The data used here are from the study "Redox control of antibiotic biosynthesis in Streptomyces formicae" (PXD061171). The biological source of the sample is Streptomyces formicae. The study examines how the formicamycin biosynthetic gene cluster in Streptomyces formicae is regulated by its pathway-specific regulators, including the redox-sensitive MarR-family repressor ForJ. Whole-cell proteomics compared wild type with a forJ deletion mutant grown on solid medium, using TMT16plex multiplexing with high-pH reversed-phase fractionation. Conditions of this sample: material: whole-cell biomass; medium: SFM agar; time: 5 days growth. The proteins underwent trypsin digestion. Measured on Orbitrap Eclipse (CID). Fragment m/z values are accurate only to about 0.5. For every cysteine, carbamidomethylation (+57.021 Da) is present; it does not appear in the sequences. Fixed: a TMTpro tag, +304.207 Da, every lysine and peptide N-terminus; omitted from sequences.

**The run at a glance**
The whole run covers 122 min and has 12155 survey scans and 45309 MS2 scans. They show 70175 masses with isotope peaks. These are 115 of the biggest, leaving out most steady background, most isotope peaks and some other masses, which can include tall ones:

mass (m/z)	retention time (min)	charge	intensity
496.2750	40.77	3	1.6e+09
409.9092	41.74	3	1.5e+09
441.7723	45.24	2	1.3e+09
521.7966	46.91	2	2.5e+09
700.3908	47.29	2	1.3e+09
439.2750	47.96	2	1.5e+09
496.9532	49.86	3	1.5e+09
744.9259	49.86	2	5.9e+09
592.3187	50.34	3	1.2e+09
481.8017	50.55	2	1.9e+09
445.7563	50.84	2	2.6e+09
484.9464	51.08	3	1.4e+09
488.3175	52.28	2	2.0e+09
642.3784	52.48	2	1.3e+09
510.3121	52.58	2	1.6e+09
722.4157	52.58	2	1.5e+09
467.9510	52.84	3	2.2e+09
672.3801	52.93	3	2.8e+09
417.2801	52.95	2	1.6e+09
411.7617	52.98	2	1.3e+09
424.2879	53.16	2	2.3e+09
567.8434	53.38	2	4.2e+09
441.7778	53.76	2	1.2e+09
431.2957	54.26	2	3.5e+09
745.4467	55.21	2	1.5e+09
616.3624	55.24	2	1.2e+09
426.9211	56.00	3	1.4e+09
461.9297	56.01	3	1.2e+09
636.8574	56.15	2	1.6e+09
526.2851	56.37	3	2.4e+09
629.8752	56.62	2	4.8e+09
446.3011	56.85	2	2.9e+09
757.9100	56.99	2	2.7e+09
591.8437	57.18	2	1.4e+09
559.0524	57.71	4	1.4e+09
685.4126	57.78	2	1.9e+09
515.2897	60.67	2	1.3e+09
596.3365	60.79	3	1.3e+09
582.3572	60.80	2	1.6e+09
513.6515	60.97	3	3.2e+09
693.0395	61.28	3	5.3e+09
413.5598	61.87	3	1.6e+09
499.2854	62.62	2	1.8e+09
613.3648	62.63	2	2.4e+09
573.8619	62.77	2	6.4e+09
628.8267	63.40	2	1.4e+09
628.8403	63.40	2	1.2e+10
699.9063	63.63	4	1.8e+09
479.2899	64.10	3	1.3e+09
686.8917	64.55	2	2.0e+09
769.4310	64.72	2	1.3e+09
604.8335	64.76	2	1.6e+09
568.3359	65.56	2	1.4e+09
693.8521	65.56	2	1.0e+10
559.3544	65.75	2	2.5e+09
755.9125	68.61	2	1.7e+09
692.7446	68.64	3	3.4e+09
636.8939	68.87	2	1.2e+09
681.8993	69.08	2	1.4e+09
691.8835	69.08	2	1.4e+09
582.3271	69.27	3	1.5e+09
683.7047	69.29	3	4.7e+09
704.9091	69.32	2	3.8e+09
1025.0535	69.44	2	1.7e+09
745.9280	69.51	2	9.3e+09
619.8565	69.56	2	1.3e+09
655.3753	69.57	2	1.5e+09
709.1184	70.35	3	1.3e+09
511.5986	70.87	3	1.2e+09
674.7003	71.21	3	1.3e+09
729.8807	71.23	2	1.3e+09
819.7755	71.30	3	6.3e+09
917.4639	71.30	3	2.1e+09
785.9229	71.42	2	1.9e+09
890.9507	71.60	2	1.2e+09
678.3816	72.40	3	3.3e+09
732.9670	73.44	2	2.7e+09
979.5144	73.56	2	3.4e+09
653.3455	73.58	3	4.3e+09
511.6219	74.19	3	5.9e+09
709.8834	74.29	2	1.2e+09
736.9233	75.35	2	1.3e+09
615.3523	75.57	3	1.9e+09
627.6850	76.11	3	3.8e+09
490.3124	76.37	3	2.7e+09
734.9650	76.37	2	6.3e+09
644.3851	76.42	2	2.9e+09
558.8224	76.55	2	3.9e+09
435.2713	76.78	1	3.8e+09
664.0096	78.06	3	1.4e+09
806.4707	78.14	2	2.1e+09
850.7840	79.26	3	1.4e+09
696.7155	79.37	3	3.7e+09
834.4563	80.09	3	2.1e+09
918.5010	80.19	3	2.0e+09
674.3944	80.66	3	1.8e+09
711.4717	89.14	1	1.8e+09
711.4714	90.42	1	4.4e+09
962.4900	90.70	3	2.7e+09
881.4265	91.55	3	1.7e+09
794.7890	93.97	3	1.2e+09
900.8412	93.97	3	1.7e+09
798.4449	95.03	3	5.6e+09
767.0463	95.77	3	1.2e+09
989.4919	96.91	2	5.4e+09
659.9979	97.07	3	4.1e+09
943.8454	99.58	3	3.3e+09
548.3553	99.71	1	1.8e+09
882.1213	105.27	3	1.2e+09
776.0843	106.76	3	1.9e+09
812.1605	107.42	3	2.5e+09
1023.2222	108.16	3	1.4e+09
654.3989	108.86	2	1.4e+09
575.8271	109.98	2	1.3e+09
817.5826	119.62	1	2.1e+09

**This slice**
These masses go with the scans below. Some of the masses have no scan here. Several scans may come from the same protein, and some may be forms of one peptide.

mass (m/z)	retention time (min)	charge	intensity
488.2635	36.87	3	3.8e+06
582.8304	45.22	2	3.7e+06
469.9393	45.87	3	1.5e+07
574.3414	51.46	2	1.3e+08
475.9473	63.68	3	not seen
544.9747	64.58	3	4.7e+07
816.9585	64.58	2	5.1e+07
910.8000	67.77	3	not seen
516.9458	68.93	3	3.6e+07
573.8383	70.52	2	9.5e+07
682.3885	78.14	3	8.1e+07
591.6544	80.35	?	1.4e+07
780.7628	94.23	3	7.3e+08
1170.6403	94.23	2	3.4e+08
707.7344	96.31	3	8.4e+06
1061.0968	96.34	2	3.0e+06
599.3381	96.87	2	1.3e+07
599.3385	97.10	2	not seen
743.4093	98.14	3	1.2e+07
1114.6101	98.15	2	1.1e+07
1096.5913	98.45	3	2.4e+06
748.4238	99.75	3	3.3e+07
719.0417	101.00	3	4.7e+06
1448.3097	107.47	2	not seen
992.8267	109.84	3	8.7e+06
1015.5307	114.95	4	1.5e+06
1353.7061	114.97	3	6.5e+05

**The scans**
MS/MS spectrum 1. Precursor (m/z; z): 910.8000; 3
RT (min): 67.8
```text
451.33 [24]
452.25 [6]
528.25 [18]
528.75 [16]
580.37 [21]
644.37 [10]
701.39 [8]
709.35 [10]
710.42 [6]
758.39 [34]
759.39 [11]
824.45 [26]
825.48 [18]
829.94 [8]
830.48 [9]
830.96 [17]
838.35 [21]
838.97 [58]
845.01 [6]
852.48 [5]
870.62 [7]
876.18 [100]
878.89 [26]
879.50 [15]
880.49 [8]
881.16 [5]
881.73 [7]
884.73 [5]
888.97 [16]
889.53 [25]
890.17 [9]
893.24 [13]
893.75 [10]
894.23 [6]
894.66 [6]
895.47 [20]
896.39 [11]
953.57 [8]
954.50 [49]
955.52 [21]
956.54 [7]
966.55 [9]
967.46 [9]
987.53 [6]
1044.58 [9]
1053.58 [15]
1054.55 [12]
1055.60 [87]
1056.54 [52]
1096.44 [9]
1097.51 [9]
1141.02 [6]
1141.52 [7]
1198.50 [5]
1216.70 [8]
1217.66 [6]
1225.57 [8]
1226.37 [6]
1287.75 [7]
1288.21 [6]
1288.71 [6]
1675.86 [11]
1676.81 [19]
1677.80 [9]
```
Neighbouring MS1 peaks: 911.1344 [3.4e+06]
Proposed sequence: GGGPAGGPVTPGGFTYSAADEEK 0.99
From: Putative membrane protein (KY5_3025c, A0A291Q993)
Peak annotations: y1 = 451.33; y2 = 580.37; y3 = 709.35; y4 = 824.45; y5 = 895.47; y6 = 966.55; y7 = 1053.58; y8 = 1216.70; y13 = 1675.86; y13^2+ = 838.35; y14^2+ = 888.97; b5 = 644.37; b6 = 701.39; b7 = 758.39; b9 = 954.50; b10 = 1055.60; b22^2+ = 1141.02; b16-H2O^2+ = 830.48; y1 isotope = 452.25; b7 isotope = 759.39; y5 isotope = 896.39; b9 isotope = 955.52; y7 isotope = 1054.55; b10 isotope = 1056.54; y8 isotope = 1217.66

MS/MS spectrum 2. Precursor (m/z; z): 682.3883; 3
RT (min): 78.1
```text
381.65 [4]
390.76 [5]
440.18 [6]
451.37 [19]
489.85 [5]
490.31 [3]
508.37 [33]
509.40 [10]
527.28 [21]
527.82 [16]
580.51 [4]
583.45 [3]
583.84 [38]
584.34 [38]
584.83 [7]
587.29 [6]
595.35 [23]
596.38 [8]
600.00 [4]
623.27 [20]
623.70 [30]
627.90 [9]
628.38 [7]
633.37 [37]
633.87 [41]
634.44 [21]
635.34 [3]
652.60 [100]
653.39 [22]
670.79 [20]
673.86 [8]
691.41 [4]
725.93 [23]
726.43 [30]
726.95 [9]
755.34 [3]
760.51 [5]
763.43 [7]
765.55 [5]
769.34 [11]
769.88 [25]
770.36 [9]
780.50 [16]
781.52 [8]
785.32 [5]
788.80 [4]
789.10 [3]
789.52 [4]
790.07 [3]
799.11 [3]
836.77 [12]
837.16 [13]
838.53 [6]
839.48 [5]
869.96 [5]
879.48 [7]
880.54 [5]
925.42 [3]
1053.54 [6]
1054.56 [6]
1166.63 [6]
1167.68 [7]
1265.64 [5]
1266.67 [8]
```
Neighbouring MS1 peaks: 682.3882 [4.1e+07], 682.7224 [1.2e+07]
Proposed sequence: GDTLFSAGIVQGSGK 0.99
From: Ribosome-binding ATPase YchF (ychF, A0A291QEH1)
Peak annotations: y1 = 451.37; y2 = 508.37; y3 = 595.35; y4 = 652.60; y5 = 780.50; y5^2+ = 390.76; y6 = 879.48; b4 = 691.41; b5 = 838.53; b6 = 925.42; b8 = 1053.54; b8^2+ = 527.28; b9 = 1166.63; b9^2+ = 583.84; b10 = 1265.64; b10^2+ = 633.37; b13^2+ = 769.88; y5-NH3 = 763.43; b7-H2O^2+ = 489.85; b13-H2O^2+ = 760.51; b14-H2O^2+ = 789.10; y2 isotope = 509.40; y3 isotope = 596.38; y5 isotope = 781.52; y6 isotope = 880.54

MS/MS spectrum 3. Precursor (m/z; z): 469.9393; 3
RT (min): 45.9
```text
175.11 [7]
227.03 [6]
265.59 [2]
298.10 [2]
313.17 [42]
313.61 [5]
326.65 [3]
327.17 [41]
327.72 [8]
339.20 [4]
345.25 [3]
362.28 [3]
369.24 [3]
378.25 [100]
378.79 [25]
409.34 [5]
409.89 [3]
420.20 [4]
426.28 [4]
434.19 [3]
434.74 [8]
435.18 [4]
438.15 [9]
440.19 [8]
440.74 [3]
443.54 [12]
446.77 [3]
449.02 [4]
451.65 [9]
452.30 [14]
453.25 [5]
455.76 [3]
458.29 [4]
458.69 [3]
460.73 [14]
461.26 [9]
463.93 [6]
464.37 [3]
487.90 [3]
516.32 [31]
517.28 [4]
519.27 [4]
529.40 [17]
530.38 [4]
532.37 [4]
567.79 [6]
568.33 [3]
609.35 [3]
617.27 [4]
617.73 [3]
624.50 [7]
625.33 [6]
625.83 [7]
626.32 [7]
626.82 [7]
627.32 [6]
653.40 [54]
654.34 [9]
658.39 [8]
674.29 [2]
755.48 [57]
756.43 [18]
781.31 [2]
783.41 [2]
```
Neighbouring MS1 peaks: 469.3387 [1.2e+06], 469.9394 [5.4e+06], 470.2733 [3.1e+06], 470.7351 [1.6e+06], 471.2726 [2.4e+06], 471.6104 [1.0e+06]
Proposed sequence: GPGHPEALAVR 0.99
From: FHA domain-containing protein (KY5_3135, A0A291Q9K2)
Peak annotations: y1 = 175.11; y3 = 345.25; y4 = 458.29; y5 = 529.40; y6 = 658.39; y7 = 755.48; y7^2+ = 378.25; y8^2+ = 446.77; b1 = 362.28; b3 = 516.32; b4 = 653.40; b6^2+ = 440.19; b9^2+ = 567.79; b4^2+ or y3-H2O = 327.17; b3 isotope = 517.28; y5 isotope = 530.38; b4 isotope = 654.34; y7 isotope = 756.43

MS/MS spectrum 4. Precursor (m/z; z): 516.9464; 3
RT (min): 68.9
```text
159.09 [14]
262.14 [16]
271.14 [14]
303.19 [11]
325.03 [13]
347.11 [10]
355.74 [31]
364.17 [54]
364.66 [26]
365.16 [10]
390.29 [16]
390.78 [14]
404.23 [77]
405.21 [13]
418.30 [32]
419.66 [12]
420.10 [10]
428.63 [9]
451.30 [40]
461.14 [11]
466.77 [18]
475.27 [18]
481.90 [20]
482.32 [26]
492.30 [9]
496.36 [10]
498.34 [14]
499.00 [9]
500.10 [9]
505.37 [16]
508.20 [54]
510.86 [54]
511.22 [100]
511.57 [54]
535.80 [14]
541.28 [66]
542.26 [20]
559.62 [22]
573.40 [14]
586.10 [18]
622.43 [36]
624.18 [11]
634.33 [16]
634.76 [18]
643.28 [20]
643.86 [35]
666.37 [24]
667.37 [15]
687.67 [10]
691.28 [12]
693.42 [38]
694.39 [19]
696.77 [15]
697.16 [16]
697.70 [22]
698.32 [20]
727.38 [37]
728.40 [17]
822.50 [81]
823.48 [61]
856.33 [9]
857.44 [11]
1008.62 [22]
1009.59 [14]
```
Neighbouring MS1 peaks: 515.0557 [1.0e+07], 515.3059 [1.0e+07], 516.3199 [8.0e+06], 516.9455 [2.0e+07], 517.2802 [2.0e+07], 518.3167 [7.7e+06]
Proposed sequence: LGFAEWHTQR 0.99
From: FHA domain-containing protein (KY5_3135, A0A291Q9K2)
Peak annotations: y2 = 303.19; y3 = 404.23; y4 = 541.28; y4^2+ = 271.14; y5 = 727.38; y5^2+ = 364.17; y6 = 856.33; y6^2+ = 428.63; b1 = 418.30; b2 = 475.27; b3 = 622.43; b4 = 693.42; b5 = 822.50; b6 = 1008.62; b7^2+ = 573.40; b8^2+ = 624.18; a1 = 390.29; precursor-H2O^3+ = 511.22; Imm-W = 159.09; y3 isotope = 405.21; y4 isotope = 542.26; b4 isotope = 694.39; y5 isotope = 728.40; b6 isotope = 1009.59

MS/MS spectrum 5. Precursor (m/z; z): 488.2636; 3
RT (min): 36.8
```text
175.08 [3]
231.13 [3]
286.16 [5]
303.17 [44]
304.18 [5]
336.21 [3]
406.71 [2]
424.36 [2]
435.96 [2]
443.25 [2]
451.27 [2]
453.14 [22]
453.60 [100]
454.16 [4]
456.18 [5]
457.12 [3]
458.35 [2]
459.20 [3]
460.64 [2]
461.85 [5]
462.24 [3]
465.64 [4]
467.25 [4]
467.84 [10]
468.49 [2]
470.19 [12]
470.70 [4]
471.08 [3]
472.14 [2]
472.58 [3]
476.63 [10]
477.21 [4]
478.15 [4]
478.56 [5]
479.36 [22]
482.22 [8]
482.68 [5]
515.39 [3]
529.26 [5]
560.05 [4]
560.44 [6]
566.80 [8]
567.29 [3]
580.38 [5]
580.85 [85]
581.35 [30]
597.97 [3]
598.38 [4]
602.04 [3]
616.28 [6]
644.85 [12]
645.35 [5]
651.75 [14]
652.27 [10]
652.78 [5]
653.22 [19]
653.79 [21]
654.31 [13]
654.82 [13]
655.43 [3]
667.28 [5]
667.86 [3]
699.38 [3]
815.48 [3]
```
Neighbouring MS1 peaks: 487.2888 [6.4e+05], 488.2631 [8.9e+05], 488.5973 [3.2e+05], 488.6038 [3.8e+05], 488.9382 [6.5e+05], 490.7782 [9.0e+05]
Proposed sequence: RAPSMSPEQR 0.95
From: Transcriptional regulator, TetR family (KY5_6250, A0A291QI83)
Peak annotations: y1 = 175.08; y2 = 303.17; y4 = 529.26; y5 = 616.28; b6^2+ = 467.84; b8^2+ = 580.85; b9^2+ = 644.85; precursor-H2O^3+ = 482.22

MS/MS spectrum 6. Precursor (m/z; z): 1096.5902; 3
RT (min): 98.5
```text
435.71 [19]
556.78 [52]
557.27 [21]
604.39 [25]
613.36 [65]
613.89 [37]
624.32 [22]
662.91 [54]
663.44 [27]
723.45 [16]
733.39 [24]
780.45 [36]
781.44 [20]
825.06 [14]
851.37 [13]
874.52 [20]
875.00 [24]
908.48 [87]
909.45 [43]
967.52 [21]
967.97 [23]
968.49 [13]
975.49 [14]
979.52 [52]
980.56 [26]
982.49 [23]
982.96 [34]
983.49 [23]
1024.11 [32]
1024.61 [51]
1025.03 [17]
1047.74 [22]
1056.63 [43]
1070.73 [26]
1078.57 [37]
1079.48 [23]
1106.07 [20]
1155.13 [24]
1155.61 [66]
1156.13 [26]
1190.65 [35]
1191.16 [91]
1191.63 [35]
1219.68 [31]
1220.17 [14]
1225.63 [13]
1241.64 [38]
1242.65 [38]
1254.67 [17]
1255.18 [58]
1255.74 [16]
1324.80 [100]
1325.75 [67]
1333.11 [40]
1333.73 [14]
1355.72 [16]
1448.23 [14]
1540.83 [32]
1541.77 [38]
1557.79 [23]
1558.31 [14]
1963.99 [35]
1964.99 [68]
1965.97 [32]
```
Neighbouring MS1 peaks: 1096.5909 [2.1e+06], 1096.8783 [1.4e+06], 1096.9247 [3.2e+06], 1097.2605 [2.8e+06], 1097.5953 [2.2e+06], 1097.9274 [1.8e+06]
Proposed sequence: ALDEHLELVPVGAVGELYVAGAGVTQGYR 0.99
From: Siderophore biosynthesis non-ribosomal peptide synthetase modules, Bacillibactin synthetase component F (KY5_0303c, A0A291Q0R2)
Peak annotations: y5 = 624.32; y6 = 723.45; y7 = 780.45; y8 = 851.37; y9 = 908.48; y10 = 979.52; y11 = 1078.57; y12 = 1241.64; y15 = 1540.83; y20 = 1963.99; y20^2+ = 982.96; b3 = 604.39; b4 = 733.39; b5^2+ = 435.71; b6 = 983.49; b7^2+ = 556.78; b8 = 1225.63; b8^2+ = 613.36; b9 = 1324.80; b9^2+ = 662.91; b13^2+ = 825.06; b14^2+ = 875.00; b16^2+ = 967.97; b17^2+ = 1024.11; b18^2+ = 1106.07; b19^2+ = 1155.61; b20^2+ = 1191.16; b22^2+ = 1255.18; b24^2+ = 1333.11; b28^2+ = 1557.79; y26-H2O^2+ = 1333.73; y28-NH3^2+ or y28-H2O^2+ = 1448.23; y7 isotope = 781.44; y9 isotope = 909.45; y10 isotope = 980.56; y11 isotope = 1079.48; b9 isotope = 1325.75

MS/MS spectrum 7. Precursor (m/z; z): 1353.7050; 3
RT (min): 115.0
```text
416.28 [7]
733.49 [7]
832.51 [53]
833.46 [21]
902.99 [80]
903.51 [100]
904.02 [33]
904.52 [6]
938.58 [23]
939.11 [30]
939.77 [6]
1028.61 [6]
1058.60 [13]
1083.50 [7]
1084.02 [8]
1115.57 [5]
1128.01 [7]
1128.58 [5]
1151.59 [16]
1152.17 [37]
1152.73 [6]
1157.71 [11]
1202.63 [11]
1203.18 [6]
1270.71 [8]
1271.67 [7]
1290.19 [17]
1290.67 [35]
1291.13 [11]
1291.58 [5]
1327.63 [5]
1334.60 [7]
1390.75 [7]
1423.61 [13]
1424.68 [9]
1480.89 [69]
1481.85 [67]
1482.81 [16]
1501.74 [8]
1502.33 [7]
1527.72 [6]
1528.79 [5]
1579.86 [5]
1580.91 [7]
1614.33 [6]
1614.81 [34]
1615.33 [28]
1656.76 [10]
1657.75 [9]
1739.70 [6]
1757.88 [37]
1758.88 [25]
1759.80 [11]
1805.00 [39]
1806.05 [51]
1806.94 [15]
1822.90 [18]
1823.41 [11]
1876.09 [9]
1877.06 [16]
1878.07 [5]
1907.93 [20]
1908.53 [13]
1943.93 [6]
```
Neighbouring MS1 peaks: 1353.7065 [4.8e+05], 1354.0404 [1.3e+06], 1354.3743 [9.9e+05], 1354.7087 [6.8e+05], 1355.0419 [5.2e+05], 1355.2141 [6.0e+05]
Proposed sequence: VAEEVPEGPDAEETPDTLAPQVPIIEDVLDAVGIAR 0.90
From: 5'-3' exonuclease (KY5_1422, A0A291Q3U6)
Peak annotations: y4 = 416.28; y10 = 1028.61; y11 = 1157.71; y12 = 1270.71; y14 = 1480.89; y15 = 1579.86; y17 = 1805.00; y17^2+ = 903.51; y18 = 1876.09; y18^2+ = 938.58; y22^2+ = 1151.59; y23^2+ = 1202.63; y29^2+ = 1501.74; y31^2+ = 1614.81; b4 = 733.49; b5 = 832.51; b7 = 1058.60; b8 = 1115.57; b10 = 1327.63; b12 = 1527.72; b13 = 1656.76; b14 = 1757.88; b19^2+ = 1128.01; b22^2+ = 1290.19; b32^2+ = 1822.90; b34^2+ = 1907.93; b18-H2O^2+ = 1083.50; b5 isotope = 833.46; y12 isotope = 1271.67; y14 isotope = 1481.85; b12 isotope = 1528.79; b13 isotope = 1657.75; b14 isotope = 1758.88; y17 isotope = 1806.05

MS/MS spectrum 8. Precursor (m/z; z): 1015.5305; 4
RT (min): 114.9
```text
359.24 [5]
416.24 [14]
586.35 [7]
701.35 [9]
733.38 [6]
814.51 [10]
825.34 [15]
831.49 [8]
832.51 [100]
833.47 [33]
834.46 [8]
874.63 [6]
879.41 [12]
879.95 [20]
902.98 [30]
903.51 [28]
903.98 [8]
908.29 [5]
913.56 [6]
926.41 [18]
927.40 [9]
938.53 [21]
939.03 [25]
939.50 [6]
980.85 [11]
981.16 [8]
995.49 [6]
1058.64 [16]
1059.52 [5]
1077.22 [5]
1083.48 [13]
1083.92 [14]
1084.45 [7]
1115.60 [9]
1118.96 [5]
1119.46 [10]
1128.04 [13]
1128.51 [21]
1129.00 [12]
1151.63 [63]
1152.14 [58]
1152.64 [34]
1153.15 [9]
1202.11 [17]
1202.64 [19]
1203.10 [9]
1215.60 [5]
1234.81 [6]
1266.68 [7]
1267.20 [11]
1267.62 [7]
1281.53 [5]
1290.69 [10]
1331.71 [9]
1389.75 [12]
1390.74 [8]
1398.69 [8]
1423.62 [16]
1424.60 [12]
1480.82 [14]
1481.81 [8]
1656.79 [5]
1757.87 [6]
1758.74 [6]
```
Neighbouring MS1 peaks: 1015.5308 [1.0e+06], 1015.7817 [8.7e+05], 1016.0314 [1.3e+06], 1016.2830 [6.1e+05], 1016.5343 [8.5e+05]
Same neutral mass as scan 7, in a different charge state and at about the same time. Shared peaks include that scan's b13, b14, b19^2+, y4, y14, y18^2+, y22^2+ and y23^2+.
Proposed sequence: VAEEVPEGPDAEETPDTLAPQVPIIEDVLDAVGIAR 0.99
From: 5'-3' exonuclease (KY5_1422, A0A291Q3U6)
Peak annotations: y3 = 359.24; y4 = 416.24; y7 = 701.35; y8 = 814.51; y9 = 913.56; y14 = 1480.82; y17^2+ = 902.98; y18^2+ = 938.53; y19^2+ = 995.49; y22^2+ = 1151.63; y23^2+ = 1202.64; y24^2+ = 1266.68; b4 = 733.38; b5 = 832.51; b7 = 1058.64; b8 = 1115.60; b11 = 1398.69; b13 = 1656.79; b14 = 1757.87; b14^2+ = 879.41; b19^2+ = 1128.51; b18-H2O^2+ = 1083.48; b19-H2O^2+ = 1118.96; b5 isotope = 833.47; b7 isotope = 1059.52; y14 isotope = 1481.81; b14 isotope = 1758.74

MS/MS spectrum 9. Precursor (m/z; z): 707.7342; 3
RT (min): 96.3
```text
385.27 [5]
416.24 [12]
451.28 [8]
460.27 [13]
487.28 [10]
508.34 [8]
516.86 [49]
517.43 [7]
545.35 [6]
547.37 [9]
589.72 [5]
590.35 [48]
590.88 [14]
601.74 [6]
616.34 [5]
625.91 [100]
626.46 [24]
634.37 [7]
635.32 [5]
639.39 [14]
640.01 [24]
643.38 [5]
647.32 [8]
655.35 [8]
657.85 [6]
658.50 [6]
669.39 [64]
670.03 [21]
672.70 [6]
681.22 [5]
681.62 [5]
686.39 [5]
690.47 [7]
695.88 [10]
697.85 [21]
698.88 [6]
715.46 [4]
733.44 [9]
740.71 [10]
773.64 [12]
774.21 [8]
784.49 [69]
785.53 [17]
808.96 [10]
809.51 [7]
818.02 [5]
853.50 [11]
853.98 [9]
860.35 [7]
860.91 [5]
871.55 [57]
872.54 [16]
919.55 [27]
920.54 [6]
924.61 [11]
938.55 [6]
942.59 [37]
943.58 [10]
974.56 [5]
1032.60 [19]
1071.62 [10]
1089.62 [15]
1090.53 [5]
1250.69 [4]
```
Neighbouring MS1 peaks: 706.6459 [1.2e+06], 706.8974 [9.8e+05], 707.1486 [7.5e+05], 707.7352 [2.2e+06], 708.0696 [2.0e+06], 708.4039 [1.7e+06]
Proposed sequence: ELSVGELFASPTVAGLAR 0.99
From: Siderophore biosynthesis non-ribosomal peptide synthetase modules, Bacillibactin synthetase component F (KY5_0303c, A0A291Q0R2)
Peak annotations: y4 = 416.24; y5 = 487.28; y8 = 784.49; y9 = 871.55; y10 = 942.59; y11 = 1089.62; y11^2+ = 545.35; b2 = 547.37; b3 = 634.37; b4 = 733.44; b6 = 919.55; b6^2+ = 460.27; b7 = 1032.60; b7^2+ = 516.86; b8^2+ = 590.35; b9 = 1250.69; b9^2+ = 625.91; b10^2+ = 669.39; b13^2+ = 818.02; b16^2+ = 938.55; y11-H2O = 1071.62; b3-H2O = 616.34; b4-H2O = 715.46; b13-H2O^2+ = 808.96; b14^2+ or y9-H2O = 853.50; y8 isotope = 785.53; y9 isotope = 872.54; b6 isotope = 920.54; y10 isotope = 943.58; y11 isotope = 1090.53

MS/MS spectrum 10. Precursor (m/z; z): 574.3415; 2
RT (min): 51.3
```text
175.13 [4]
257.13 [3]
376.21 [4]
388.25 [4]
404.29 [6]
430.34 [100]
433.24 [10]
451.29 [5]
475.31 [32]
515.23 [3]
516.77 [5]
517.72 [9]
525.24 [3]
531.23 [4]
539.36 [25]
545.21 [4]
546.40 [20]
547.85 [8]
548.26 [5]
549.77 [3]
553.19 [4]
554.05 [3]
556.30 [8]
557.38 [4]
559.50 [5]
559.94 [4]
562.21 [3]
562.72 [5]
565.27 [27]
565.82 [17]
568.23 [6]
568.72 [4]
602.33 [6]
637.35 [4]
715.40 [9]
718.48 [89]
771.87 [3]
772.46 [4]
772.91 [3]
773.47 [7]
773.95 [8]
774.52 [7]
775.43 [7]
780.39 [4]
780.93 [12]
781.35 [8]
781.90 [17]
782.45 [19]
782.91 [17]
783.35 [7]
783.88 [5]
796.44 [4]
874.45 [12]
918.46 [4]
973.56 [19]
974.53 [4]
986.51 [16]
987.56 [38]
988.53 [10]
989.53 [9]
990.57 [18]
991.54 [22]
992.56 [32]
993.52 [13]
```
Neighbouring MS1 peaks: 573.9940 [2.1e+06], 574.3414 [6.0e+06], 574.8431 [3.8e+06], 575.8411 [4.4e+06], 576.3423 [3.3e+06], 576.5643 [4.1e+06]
Proposed sequence: QLGDGVVR 0.99
From: Siderophore biosynthesis non-ribosomal peptide synthetase modules, Bacillibactin synthetase component F (KY5_0303c, A0A291Q0R2)
Peak annotations: y1 = 175.13; y4 = 430.34; y5 = 545.21; y6 = 602.33; y7 = 715.40; b1 = 433.24; b2 = 546.40; b4 = 718.48; b5 = 775.43; b6 = 874.45; b7 = 973.56; y2-NH3 = 257.13; precursor-H2O^2+ = 565.27; b7 isotope = 974.53

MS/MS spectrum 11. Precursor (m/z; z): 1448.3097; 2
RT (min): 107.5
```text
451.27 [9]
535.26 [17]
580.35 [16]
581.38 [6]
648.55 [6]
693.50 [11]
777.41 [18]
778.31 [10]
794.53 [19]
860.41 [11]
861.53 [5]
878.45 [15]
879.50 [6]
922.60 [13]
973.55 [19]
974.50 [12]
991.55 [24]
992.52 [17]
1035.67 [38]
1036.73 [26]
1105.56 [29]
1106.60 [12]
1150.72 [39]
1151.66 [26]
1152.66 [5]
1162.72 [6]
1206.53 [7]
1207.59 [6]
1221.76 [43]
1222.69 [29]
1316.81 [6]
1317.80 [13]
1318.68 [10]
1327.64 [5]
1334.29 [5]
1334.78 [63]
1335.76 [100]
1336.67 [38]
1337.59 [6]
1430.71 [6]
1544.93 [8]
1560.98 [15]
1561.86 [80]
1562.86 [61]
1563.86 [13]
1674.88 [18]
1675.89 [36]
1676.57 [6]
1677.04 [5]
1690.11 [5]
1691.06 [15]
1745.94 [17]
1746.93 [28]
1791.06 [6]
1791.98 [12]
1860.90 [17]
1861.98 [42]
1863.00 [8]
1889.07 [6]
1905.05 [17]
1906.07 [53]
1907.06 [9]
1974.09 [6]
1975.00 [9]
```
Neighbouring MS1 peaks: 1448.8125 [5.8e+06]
Proposed sequence: DDIETINTELILADLQTIEK 0.99
From: Ribosome-binding ATPase YchF (ychF, A0A291QEH1)
Peak annotations: y1 = 451.27; y2 = 580.35; y3 = 693.50; y4 = 794.53; y5 = 922.60; y6 = 1035.67; y7 = 1150.72; y8 = 1221.76; y9 = 1334.78; y11 = 1560.98; y12 = 1690.11; y13 = 1791.06; y14 = 1905.05; b2 = 535.26; b3 = 648.55; b4 = 777.41; b5 = 878.45; b6 = 991.55; b7 = 1105.56; b8 = 1206.53; b9 = 1335.76; b11 = 1561.86; b12 = 1674.88; b13 = 1745.94; b14 = 1860.90; b15 = 1974.09; y9-H2O = 1316.81; b5-H2O = 860.41; b6-H2O = 973.55; b10-H2O = 1430.71; b11-NH3 = 1544.93; y9-NH3 or b9-H2O = 1317.80; y2 isotope = 581.38; b4 isotope = 778.31; b5-H2O isotope = 861.53; b5 isotope = 879.50; b6-H2O isotope = 974.50; b6 isotope = 992.52; y6 isotope = 1036.73; b7 isotope = 1106.60; y7 isotope = 1151.66; b8 isotope = 1207.59; y8 isotope = 1222.69; b9 isotope = 1336.67; b11 isotope = 1562.86; b15 isotope = 1975.00

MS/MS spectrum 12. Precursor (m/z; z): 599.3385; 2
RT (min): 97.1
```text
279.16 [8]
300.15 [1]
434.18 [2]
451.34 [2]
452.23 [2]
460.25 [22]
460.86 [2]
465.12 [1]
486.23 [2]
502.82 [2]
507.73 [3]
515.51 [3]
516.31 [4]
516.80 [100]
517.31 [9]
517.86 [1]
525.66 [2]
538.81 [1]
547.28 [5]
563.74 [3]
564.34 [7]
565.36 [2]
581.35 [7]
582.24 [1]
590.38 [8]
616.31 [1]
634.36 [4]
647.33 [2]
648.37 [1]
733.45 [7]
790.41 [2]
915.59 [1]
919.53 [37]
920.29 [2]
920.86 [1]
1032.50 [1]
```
Against scan 9, the neutral mass is about 923.52 Da lighter. The peaks in common include scan 9's b2, b3, b4 and b6.
Proposed sequence: ELSVGELF 0.99
From: Siderophore biosynthesis non-ribosomal peptide synthetase modules, Bacillibactin synthetase component F (KY5_0303c, A0A291Q0R2)
Peak annotations: y2 = 279.16; y5 = 564.34; b2 = 547.28; b3 = 634.36; b4 = 733.45; b5 = 790.41; b6 = 919.53; precursor-H2O^2+ = 590.38; y5 isotope = 565.36

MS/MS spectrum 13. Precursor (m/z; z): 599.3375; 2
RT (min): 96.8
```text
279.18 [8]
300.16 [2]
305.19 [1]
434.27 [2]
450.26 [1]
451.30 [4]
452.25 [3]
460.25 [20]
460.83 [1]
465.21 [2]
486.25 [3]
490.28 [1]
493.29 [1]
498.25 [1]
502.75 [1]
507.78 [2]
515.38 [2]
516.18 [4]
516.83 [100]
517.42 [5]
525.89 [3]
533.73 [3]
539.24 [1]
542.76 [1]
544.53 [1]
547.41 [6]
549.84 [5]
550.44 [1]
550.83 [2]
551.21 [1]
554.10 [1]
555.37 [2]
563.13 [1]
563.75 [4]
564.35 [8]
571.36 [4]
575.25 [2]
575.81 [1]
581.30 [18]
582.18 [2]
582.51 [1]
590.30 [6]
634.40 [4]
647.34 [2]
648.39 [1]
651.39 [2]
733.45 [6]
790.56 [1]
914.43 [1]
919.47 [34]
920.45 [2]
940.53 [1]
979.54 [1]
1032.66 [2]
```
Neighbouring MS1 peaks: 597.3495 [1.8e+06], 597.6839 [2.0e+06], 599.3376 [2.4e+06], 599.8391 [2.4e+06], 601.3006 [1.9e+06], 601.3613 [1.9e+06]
Same precursor as scan 12 and at about the same time. Recurring here: that scan's b2, b3, b4, b6, y2 and y5.
Proposed sequence: ELSVGELF 0.99
From: Siderophore biosynthesis non-ribosomal peptide synthetase modules, Bacillibactin synthetase component F (KY5_0303c, A0A291Q0R2)
Peak annotations: y2 = 279.18; y4 = 465.21; y5 = 564.35; b2 = 547.41; b3 = 634.40; b4 = 733.45; b6 = 919.47; precursor-H2O^2+ = 590.30; b6 isotope = 920.45

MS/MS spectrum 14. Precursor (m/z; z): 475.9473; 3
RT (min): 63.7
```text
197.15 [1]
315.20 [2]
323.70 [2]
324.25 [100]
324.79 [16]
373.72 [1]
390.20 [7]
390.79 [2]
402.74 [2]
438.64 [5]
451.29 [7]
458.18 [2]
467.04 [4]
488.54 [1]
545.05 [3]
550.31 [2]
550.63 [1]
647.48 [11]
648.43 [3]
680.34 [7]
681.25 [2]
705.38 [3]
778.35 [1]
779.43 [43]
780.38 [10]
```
Proposed sequence: MDEVPVK 0.99
From: ATP synthase subunit alpha (atpA, A0A291QG55)
Peak annotations: y1 = 451.29; y3 = 647.48; y3^2+ = 324.25; b3 = 680.34; b4 = 779.43; b4^2+ = 390.20; y3 isotope = 648.43; b3 isotope = 681.25; b4 isotope = 780.38

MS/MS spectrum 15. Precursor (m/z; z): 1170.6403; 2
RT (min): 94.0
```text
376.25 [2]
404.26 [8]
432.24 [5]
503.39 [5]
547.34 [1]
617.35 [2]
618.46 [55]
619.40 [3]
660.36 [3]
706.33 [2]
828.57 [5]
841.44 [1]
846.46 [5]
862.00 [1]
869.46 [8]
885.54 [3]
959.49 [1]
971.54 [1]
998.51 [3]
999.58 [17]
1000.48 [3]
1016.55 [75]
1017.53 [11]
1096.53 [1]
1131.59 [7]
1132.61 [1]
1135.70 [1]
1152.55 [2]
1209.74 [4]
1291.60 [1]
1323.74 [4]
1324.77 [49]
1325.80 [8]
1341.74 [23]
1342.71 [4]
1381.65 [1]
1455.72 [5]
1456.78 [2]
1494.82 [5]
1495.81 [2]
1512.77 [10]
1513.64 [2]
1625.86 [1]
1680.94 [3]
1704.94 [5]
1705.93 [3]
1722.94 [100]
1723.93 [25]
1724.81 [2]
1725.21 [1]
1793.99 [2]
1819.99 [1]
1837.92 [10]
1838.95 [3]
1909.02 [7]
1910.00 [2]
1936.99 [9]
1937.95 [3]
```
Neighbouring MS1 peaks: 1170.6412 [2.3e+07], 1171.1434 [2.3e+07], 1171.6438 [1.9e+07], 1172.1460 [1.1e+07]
Proposed sequence: VVDPLGNPIDGLGEIDTVGR 0.99
From: ATP synthase subunit alpha (atpA, A0A291QG55)
Peak annotations: y4 = 432.24; y5 = 547.34; y6 = 660.36; y8 = 846.46; y9 = 959.49; y10 = 1016.55; y11 = 1131.59; y13 = 1341.74; y14 = 1455.72; y15 = 1512.77; y17 = 1722.94; y18 = 1837.92; y19 = 1936.99; b1 = 404.26; b2 = 503.39; b3 = 618.46; b5 = 828.57; b6 = 885.54; b7 = 999.58; b9 = 1209.74; b10 = 1324.77; b14 = 1680.94; b15 = 1793.99; b16 = 1909.02; y10-H2O = 998.51; y13-H2O = 1323.74; y17-H2O = 1704.94; a1 = 376.25; b3 isotope = 619.40; b7 isotope = 1000.48; y10 isotope = 1017.53; y11 isotope = 1132.61; b10 isotope = 1325.80; y13 isotope = 1342.71; y14 isotope = 1456.78; y15 isotope = 1513.64; y17 isotope = 1723.93; y18 isotope = 1838.95; b16 isotope = 1910.00; y19 isotope = 1937.95

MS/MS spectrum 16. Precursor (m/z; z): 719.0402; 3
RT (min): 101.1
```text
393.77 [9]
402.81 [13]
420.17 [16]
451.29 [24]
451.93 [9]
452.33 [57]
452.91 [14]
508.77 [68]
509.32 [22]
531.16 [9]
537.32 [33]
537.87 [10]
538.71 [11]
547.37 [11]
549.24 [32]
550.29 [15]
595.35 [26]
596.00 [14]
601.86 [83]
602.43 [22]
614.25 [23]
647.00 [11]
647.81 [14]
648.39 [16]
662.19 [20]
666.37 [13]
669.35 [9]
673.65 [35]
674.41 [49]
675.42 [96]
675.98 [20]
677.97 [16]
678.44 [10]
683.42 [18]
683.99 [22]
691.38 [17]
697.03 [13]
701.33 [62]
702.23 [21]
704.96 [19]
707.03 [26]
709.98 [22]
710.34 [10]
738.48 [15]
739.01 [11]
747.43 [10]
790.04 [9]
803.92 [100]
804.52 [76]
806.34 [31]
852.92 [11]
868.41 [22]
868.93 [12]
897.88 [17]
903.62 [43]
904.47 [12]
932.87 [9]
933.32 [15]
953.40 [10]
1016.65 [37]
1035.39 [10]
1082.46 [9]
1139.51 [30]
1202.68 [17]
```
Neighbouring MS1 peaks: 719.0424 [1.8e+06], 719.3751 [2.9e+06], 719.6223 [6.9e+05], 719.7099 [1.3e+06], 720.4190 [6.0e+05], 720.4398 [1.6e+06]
Proposed sequence: EIGSIVLGEFSGIEEGQS 0.99
From: ATP synthase subunit alpha (atpA, A0A291QG55)
Peak annotations: y4 = 420.17; y5 = 549.24; y6 = 662.19; y8 = 806.34; y9 = 953.40; y10 = 1082.46; y11 = 1139.51; b2 = 547.37; b4 = 691.38; b5 = 804.52; b6 = 903.62; b6^2+ = 452.33; b7 = 1016.65; b9 = 1202.68; b9^2+ = 601.86; b10^2+ = 675.42; b12^2+ = 747.43; b13^2+ = 803.92; b14^2+ = 868.41; y7-H2O = 701.33; b10-H2O^2+ = 666.37; y5 isotope = 550.29; y7-H2O isotope = 702.23; b6 isotope = 904.47

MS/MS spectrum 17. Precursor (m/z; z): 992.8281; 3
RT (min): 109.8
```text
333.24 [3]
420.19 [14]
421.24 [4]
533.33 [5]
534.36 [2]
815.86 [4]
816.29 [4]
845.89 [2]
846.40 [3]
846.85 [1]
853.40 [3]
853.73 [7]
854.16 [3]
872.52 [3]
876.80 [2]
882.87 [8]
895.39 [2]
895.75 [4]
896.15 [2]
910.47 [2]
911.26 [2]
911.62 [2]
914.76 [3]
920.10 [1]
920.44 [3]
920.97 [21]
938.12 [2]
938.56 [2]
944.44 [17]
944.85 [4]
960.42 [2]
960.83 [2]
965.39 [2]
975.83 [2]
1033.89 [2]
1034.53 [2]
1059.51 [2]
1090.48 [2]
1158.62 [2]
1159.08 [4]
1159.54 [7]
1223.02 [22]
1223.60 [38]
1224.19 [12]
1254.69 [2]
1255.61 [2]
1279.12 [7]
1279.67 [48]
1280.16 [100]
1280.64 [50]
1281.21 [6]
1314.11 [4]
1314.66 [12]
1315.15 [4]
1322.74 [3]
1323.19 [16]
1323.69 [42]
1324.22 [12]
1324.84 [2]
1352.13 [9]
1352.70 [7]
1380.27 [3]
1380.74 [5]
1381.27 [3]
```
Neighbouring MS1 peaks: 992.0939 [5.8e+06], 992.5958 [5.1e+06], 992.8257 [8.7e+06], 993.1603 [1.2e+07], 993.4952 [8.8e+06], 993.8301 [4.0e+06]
Proposed sequence: TEDEPDLTSGELVEVFLHGALSGGAE 0.60
From: Transcriptional regulator, TetR family (KY5_6250, A0A291QI83), if the peptide is right
Peak annotations: y4 = 333.24; y5 = 420.19; y6 = 533.33; y10 = 911.62; b20^2+ = 1223.02; b21^2+ = 1279.12; b22^2+ = 1322.74; y5 isotope = 421.24; y6 isotope = 534.36

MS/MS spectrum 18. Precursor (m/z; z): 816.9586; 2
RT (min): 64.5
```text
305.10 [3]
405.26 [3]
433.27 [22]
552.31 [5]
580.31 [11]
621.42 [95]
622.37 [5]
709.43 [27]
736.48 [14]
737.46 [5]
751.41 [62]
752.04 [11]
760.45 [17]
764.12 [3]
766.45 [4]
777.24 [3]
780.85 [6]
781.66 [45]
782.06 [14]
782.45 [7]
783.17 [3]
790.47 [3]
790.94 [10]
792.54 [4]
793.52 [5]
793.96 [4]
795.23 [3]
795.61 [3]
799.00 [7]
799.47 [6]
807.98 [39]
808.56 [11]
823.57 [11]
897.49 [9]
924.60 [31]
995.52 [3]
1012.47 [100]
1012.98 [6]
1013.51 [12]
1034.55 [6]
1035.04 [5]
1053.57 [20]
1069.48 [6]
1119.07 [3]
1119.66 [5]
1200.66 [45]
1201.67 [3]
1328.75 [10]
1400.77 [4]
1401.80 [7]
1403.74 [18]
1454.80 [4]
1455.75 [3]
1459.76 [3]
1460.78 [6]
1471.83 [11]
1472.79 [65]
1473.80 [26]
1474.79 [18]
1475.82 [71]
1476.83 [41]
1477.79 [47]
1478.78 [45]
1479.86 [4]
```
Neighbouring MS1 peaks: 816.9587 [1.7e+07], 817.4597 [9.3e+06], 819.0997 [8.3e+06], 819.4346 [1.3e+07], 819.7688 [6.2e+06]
Proposed sequence: QFETSDGKL 0.99
From: ATP synthase subunit alpha (atpA, A0A291QG55)
Peak annotations: y3 = 621.42; y4 = 736.48; y5 = 823.57; y6 = 924.60; y7 = 1053.57; y8 = 1200.66; b1 = 433.27; b2 = 580.31; b3 = 709.43; b5 = 897.49; b6 = 1012.47; b7 = 1069.48; b8^2+ = 751.41; b4-H2O = 792.54; b4-NH3 = 793.52; b6-NH3 = 995.52; a1 = 405.26; a2 = 552.31; precursor-H2O^2+ = 807.98; y3 isotope = 622.37; y4 isotope = 737.46; y8 isotope = 1201.67

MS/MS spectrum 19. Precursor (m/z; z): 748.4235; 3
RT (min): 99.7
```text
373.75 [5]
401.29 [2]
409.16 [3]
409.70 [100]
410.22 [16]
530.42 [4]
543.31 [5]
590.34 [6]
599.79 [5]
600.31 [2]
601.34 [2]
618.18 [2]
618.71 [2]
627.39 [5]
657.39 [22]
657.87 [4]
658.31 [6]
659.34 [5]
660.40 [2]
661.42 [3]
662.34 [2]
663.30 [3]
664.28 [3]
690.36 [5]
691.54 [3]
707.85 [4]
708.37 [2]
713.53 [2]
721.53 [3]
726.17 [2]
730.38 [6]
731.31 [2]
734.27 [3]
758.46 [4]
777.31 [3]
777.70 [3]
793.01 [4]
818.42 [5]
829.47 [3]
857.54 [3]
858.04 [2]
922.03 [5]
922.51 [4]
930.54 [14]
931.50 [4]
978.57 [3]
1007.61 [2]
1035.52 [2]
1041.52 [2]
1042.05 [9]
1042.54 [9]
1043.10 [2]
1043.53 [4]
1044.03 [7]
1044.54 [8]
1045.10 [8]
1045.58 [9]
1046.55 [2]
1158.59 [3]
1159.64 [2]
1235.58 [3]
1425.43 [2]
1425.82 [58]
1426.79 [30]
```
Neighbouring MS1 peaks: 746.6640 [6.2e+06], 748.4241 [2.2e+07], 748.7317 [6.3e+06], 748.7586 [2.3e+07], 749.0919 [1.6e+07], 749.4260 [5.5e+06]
Proposed sequence: LREDPGLIDTAVEEILR 0.99
From: Putative cytochrome P450 hydroxylase (KY5_0292c, A0A291Q0P5)
Peak annotations: y3 = 401.29; y4 = 530.42; y6 = 758.46; y7 = 829.47; y8 = 930.54; y9 = 1045.58; y10 = 1158.59; y13 = 1425.82; y13^2+ = 713.53; b4 = 818.42; b4^2+ = 409.70; b7^2+ = 543.31; b8^2+ = 599.79; b9^2+ = 657.39; b10^2+ = 707.85; b12^2+ = 793.01; b13^2+ = 857.54; b14^2+ = 922.03; b15^2+ = 978.57; y8 isotope = 931.50; y9 isotope = 1046.55; y10 isotope = 1159.64; y13 isotope = 1426.79

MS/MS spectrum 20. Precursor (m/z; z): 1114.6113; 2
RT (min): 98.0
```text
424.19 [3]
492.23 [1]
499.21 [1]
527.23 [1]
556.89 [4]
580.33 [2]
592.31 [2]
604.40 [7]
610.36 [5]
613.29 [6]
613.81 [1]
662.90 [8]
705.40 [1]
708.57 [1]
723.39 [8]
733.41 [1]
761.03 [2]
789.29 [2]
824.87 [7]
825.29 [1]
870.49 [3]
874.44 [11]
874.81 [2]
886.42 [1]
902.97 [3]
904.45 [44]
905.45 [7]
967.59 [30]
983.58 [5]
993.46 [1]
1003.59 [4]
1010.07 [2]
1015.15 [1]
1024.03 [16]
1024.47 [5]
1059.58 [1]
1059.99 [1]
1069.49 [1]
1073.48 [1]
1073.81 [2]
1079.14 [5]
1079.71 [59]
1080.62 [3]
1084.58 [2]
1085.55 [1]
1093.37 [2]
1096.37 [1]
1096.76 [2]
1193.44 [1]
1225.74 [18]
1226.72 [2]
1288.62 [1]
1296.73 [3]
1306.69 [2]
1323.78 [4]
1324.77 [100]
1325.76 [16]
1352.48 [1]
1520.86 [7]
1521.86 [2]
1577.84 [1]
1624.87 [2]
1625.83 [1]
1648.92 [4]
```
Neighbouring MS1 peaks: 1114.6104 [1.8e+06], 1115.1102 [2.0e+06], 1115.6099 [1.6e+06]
Against scan 6, this peptide measures about 1059.54 Da lighter. Recurring here: that scan's b3, b6, b8, b9, b9^2+, b16^2+ and b17^2+. Shifted by that mass: that scan's y20 to 904.45 (y9 here).
Proposed sequence: ALDEHLELVPVGAVGELY 0.99
From: Siderophore biosynthesis non-ribosomal peptide synthetase modules, Bacillibactin synthetase component F (KY5_0303c, A0A291Q0R2)
Peak annotations: y3 = 424.19; y5 = 580.33; y9 = 904.45; y10 = 1003.59; y15 = 1624.87; b3 = 604.40; b5 = 870.49; b6 = 983.58; b8 = 1225.74; b9 = 1324.77; b9^2+ = 662.90; b11 = 1520.86; b13 = 1648.92; b14^2+ = 874.44; b16^2+ = 967.59; b17^2+ = 1024.03; a9 = 1296.73; y9 isotope = 905.45; b8 isotope = 1226.72; b9 isotope = 1325.76; b11 isotope = 1521.86; y15 isotope = 1625.83

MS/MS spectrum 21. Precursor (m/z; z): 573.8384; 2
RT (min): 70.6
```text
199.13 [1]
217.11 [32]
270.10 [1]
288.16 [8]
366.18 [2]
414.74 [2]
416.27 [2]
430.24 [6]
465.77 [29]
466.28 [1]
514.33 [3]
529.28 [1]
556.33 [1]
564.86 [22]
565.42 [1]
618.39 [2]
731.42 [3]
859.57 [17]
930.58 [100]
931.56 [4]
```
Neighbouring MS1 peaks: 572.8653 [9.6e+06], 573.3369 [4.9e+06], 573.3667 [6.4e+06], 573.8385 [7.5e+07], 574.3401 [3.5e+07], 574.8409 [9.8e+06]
Proposed sequence: ALELQAPT 0.99
From: ATP synthase subunit alpha (atpA, A0A291QG55)
Peak annotations: y2 = 217.11; y3 = 288.16; b3 = 618.39; b4 = 731.42; b5 = 859.57; b6 = 930.58; y2-H2O = 199.13; precursor-H2O^2+ = 564.86; b6 isotope = 931.56

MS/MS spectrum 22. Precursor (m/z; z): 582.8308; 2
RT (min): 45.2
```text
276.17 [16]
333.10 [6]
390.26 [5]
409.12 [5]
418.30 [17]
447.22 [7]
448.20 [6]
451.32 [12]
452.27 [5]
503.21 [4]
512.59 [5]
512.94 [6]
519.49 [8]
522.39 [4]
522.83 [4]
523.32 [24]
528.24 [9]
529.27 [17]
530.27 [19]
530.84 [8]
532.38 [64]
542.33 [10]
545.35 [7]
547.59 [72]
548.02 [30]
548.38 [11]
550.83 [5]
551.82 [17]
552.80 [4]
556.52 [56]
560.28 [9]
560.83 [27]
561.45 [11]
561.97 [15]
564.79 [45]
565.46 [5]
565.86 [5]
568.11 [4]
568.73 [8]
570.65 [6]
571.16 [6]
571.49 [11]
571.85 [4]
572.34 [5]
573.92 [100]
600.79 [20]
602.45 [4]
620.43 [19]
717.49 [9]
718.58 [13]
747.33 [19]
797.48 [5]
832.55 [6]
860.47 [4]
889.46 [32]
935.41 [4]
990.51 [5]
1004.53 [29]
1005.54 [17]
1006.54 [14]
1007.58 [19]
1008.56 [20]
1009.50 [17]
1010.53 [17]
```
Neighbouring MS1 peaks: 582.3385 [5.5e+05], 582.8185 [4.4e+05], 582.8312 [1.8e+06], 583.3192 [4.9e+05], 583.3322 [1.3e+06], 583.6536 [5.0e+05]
Proposed sequence: ITTPDGTR 0.99
From: Teneurin-like YD-shell domain-containing protein (KY5_7924c, A0A291QN10)
Peak annotations: y2 = 276.17; y3 = 333.10; y5 = 545.35; y7 = 747.33; b1 = 418.30; b2 = 519.49; b3 = 620.43; b4 = 717.49; b5 = 832.55; b6 = 889.46; b7 = 990.51; y5-NH3 = 528.24; b3-H2O = 602.45; a1 = 390.26; precursor-H2O^2+ = 573.92

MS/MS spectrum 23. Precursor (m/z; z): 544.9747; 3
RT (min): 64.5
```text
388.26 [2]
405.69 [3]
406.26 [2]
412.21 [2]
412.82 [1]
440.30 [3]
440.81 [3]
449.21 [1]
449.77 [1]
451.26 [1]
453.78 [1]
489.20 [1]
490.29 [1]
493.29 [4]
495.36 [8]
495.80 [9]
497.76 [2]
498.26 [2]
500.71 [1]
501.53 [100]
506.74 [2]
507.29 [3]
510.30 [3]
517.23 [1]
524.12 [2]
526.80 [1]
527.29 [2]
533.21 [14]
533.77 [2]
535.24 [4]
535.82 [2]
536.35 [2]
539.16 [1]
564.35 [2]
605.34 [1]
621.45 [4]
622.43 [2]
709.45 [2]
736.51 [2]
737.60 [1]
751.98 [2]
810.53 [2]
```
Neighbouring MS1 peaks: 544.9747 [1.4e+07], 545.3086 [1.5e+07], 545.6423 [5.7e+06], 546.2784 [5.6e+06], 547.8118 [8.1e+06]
Proposed sequence: QFETSDGKL 0.90
From: ATP synthase subunit alpha (atpA, A0A291QG55)
Peak annotations: y3 = 621.45; b6^2+ = 506.74; b7^2+ = 535.24; b8^3+ = 501.53; b5-H2O^2+ = 440.30; y3 isotope = 622.43

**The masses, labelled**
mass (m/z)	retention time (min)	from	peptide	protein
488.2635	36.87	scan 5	RAPSMSPEQR	Transcriptional regulator, TetR family (A0A291QI83)
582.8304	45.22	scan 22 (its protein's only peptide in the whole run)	ITTPDGTR	Teneurin-like YD-shell domain-containing protein (A0A291QN10) (rests on one peptide)
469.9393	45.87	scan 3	GPGHPEALAVR	FHA domain-containing protein (A0A291Q9K2)
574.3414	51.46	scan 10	QLGDGVVR	Siderophore biosynthesis non-ribosomal peptide synthetase modules, Bacillibactin synthetase component F (A0A291Q0R2)
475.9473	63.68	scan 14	MDEVPVK	atpA
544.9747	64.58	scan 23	QFETSDGKL	atpA
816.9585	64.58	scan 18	QFETSDGKL	atpA
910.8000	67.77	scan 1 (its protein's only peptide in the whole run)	GGGPAGGPVTPGGFTYSAADEEK	Putative membrane protein (A0A291Q993) (rests on one peptide)
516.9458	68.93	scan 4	LGFAEWHTQR	FHA domain-containing protein (A0A291Q9K2)
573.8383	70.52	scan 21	ALELQAPT	atpA
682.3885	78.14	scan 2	GDTLFSAGIVQGSGK	ychF
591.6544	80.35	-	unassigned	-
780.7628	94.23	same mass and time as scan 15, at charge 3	VVDPLGNPIDGLGEIDTVGR	atpA
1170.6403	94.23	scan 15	VVDPLGNPIDGLGEIDTVGR	atpA
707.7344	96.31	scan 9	ELSVGELFASPTVAGLAR	Siderophore biosynthesis non-ribosomal peptide synthetase modules, Bacillibactin synthetase component F (A0A291Q0R2)
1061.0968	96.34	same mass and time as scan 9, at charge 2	ELSVGELFASPTVAGLAR	Siderophore biosynthesis non-ribosomal peptide synthetase modules, Bacillibactin synthetase component F (A0A291Q0R2)
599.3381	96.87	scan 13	ELSVGELF	Siderophore biosynthesis non-ribosomal peptide synthetase modules, Bacillibactin synthetase component F (A0A291Q0R2)
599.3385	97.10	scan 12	ELSVGELF	Siderophore biosynthesis non-ribosomal peptide synthetase modules, Bacillibactin synthetase component F (A0A291Q0R2)
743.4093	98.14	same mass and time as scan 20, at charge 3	ALDEHLELVPVGAVGELY	Siderophore biosynthesis non-ribosomal peptide synthetase modules, Bacillibactin synthetase component F (A0A291Q0R2)
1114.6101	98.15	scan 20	ALDEHLELVPVGAVGELY	Siderophore biosynthesis non-ribosomal peptide synthetase modules, Bacillibactin synthetase component F (A0A291Q0R2)
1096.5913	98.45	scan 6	ALDEHLELVPVGAVGELYVAGAGVTQGYR	Siderophore biosynthesis non-ribosomal peptide synthetase modules, Bacillibactin synthetase component F (A0A291Q0R2)
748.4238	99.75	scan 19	LREDPGLIDTAVEEILR	Putative cytochrome P450 hydroxylase (A0A291Q0P5)
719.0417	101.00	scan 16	EIGSIVLGEFSGIEEGQS	atpA
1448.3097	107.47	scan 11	DDIETINTELILADLQTIEK	ychF
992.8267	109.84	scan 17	TEDEPDLTSGELVEVFLHGALSGGAE (uncertain)	Transcriptional regulator, TetR family (A0A291QI83), if the peptide is right
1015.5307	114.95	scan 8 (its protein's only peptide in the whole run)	VAEEVPEGPDAEETPDTLAPQVPIIEDVLDAVGIAR	5'-3' exonuclease (A0A291Q3U6) (rests on one peptide)
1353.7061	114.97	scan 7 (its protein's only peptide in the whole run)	VAEEVPEGPDAEETPDTLAPQVPIIEDVLDAVGIAR	5'-3' exonuclease (A0A291Q3U6) (rests on one peptide)

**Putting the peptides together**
- Scans 2 and 11: 2 peptides of Ribosome-binding ATPase YchF (ychF, A0A291QEH1). These scans cover residues 123-142 and 174-188 of its 362 residues.
- Scans 3 and 4: 2 peptides of FHA domain-containing protein (KY5_3135, A0A291Q9K2). These scans cover residues 465-475 and 902-911 of its 1155 residues.
- Scans 6, 9, 10, 12, 13 and 20: 5 peptides of Siderophore biosynthesis non-ribosomal peptide synthetase modules, Bacillibactin synthetase component F (KY5_0303c, A0A291Q0R2). These scans cover residues 795-823 and 1027-1052 of its 1319 residues.
- Scans 14, 15, 16, 18, 21 and 23: 5 peptides of ATP synthase subunit alpha (atpA, A0A291QG55). These scans cover residues 74-91, 111-130, 132-139, 457-463 and 511-519 of its 530 residues.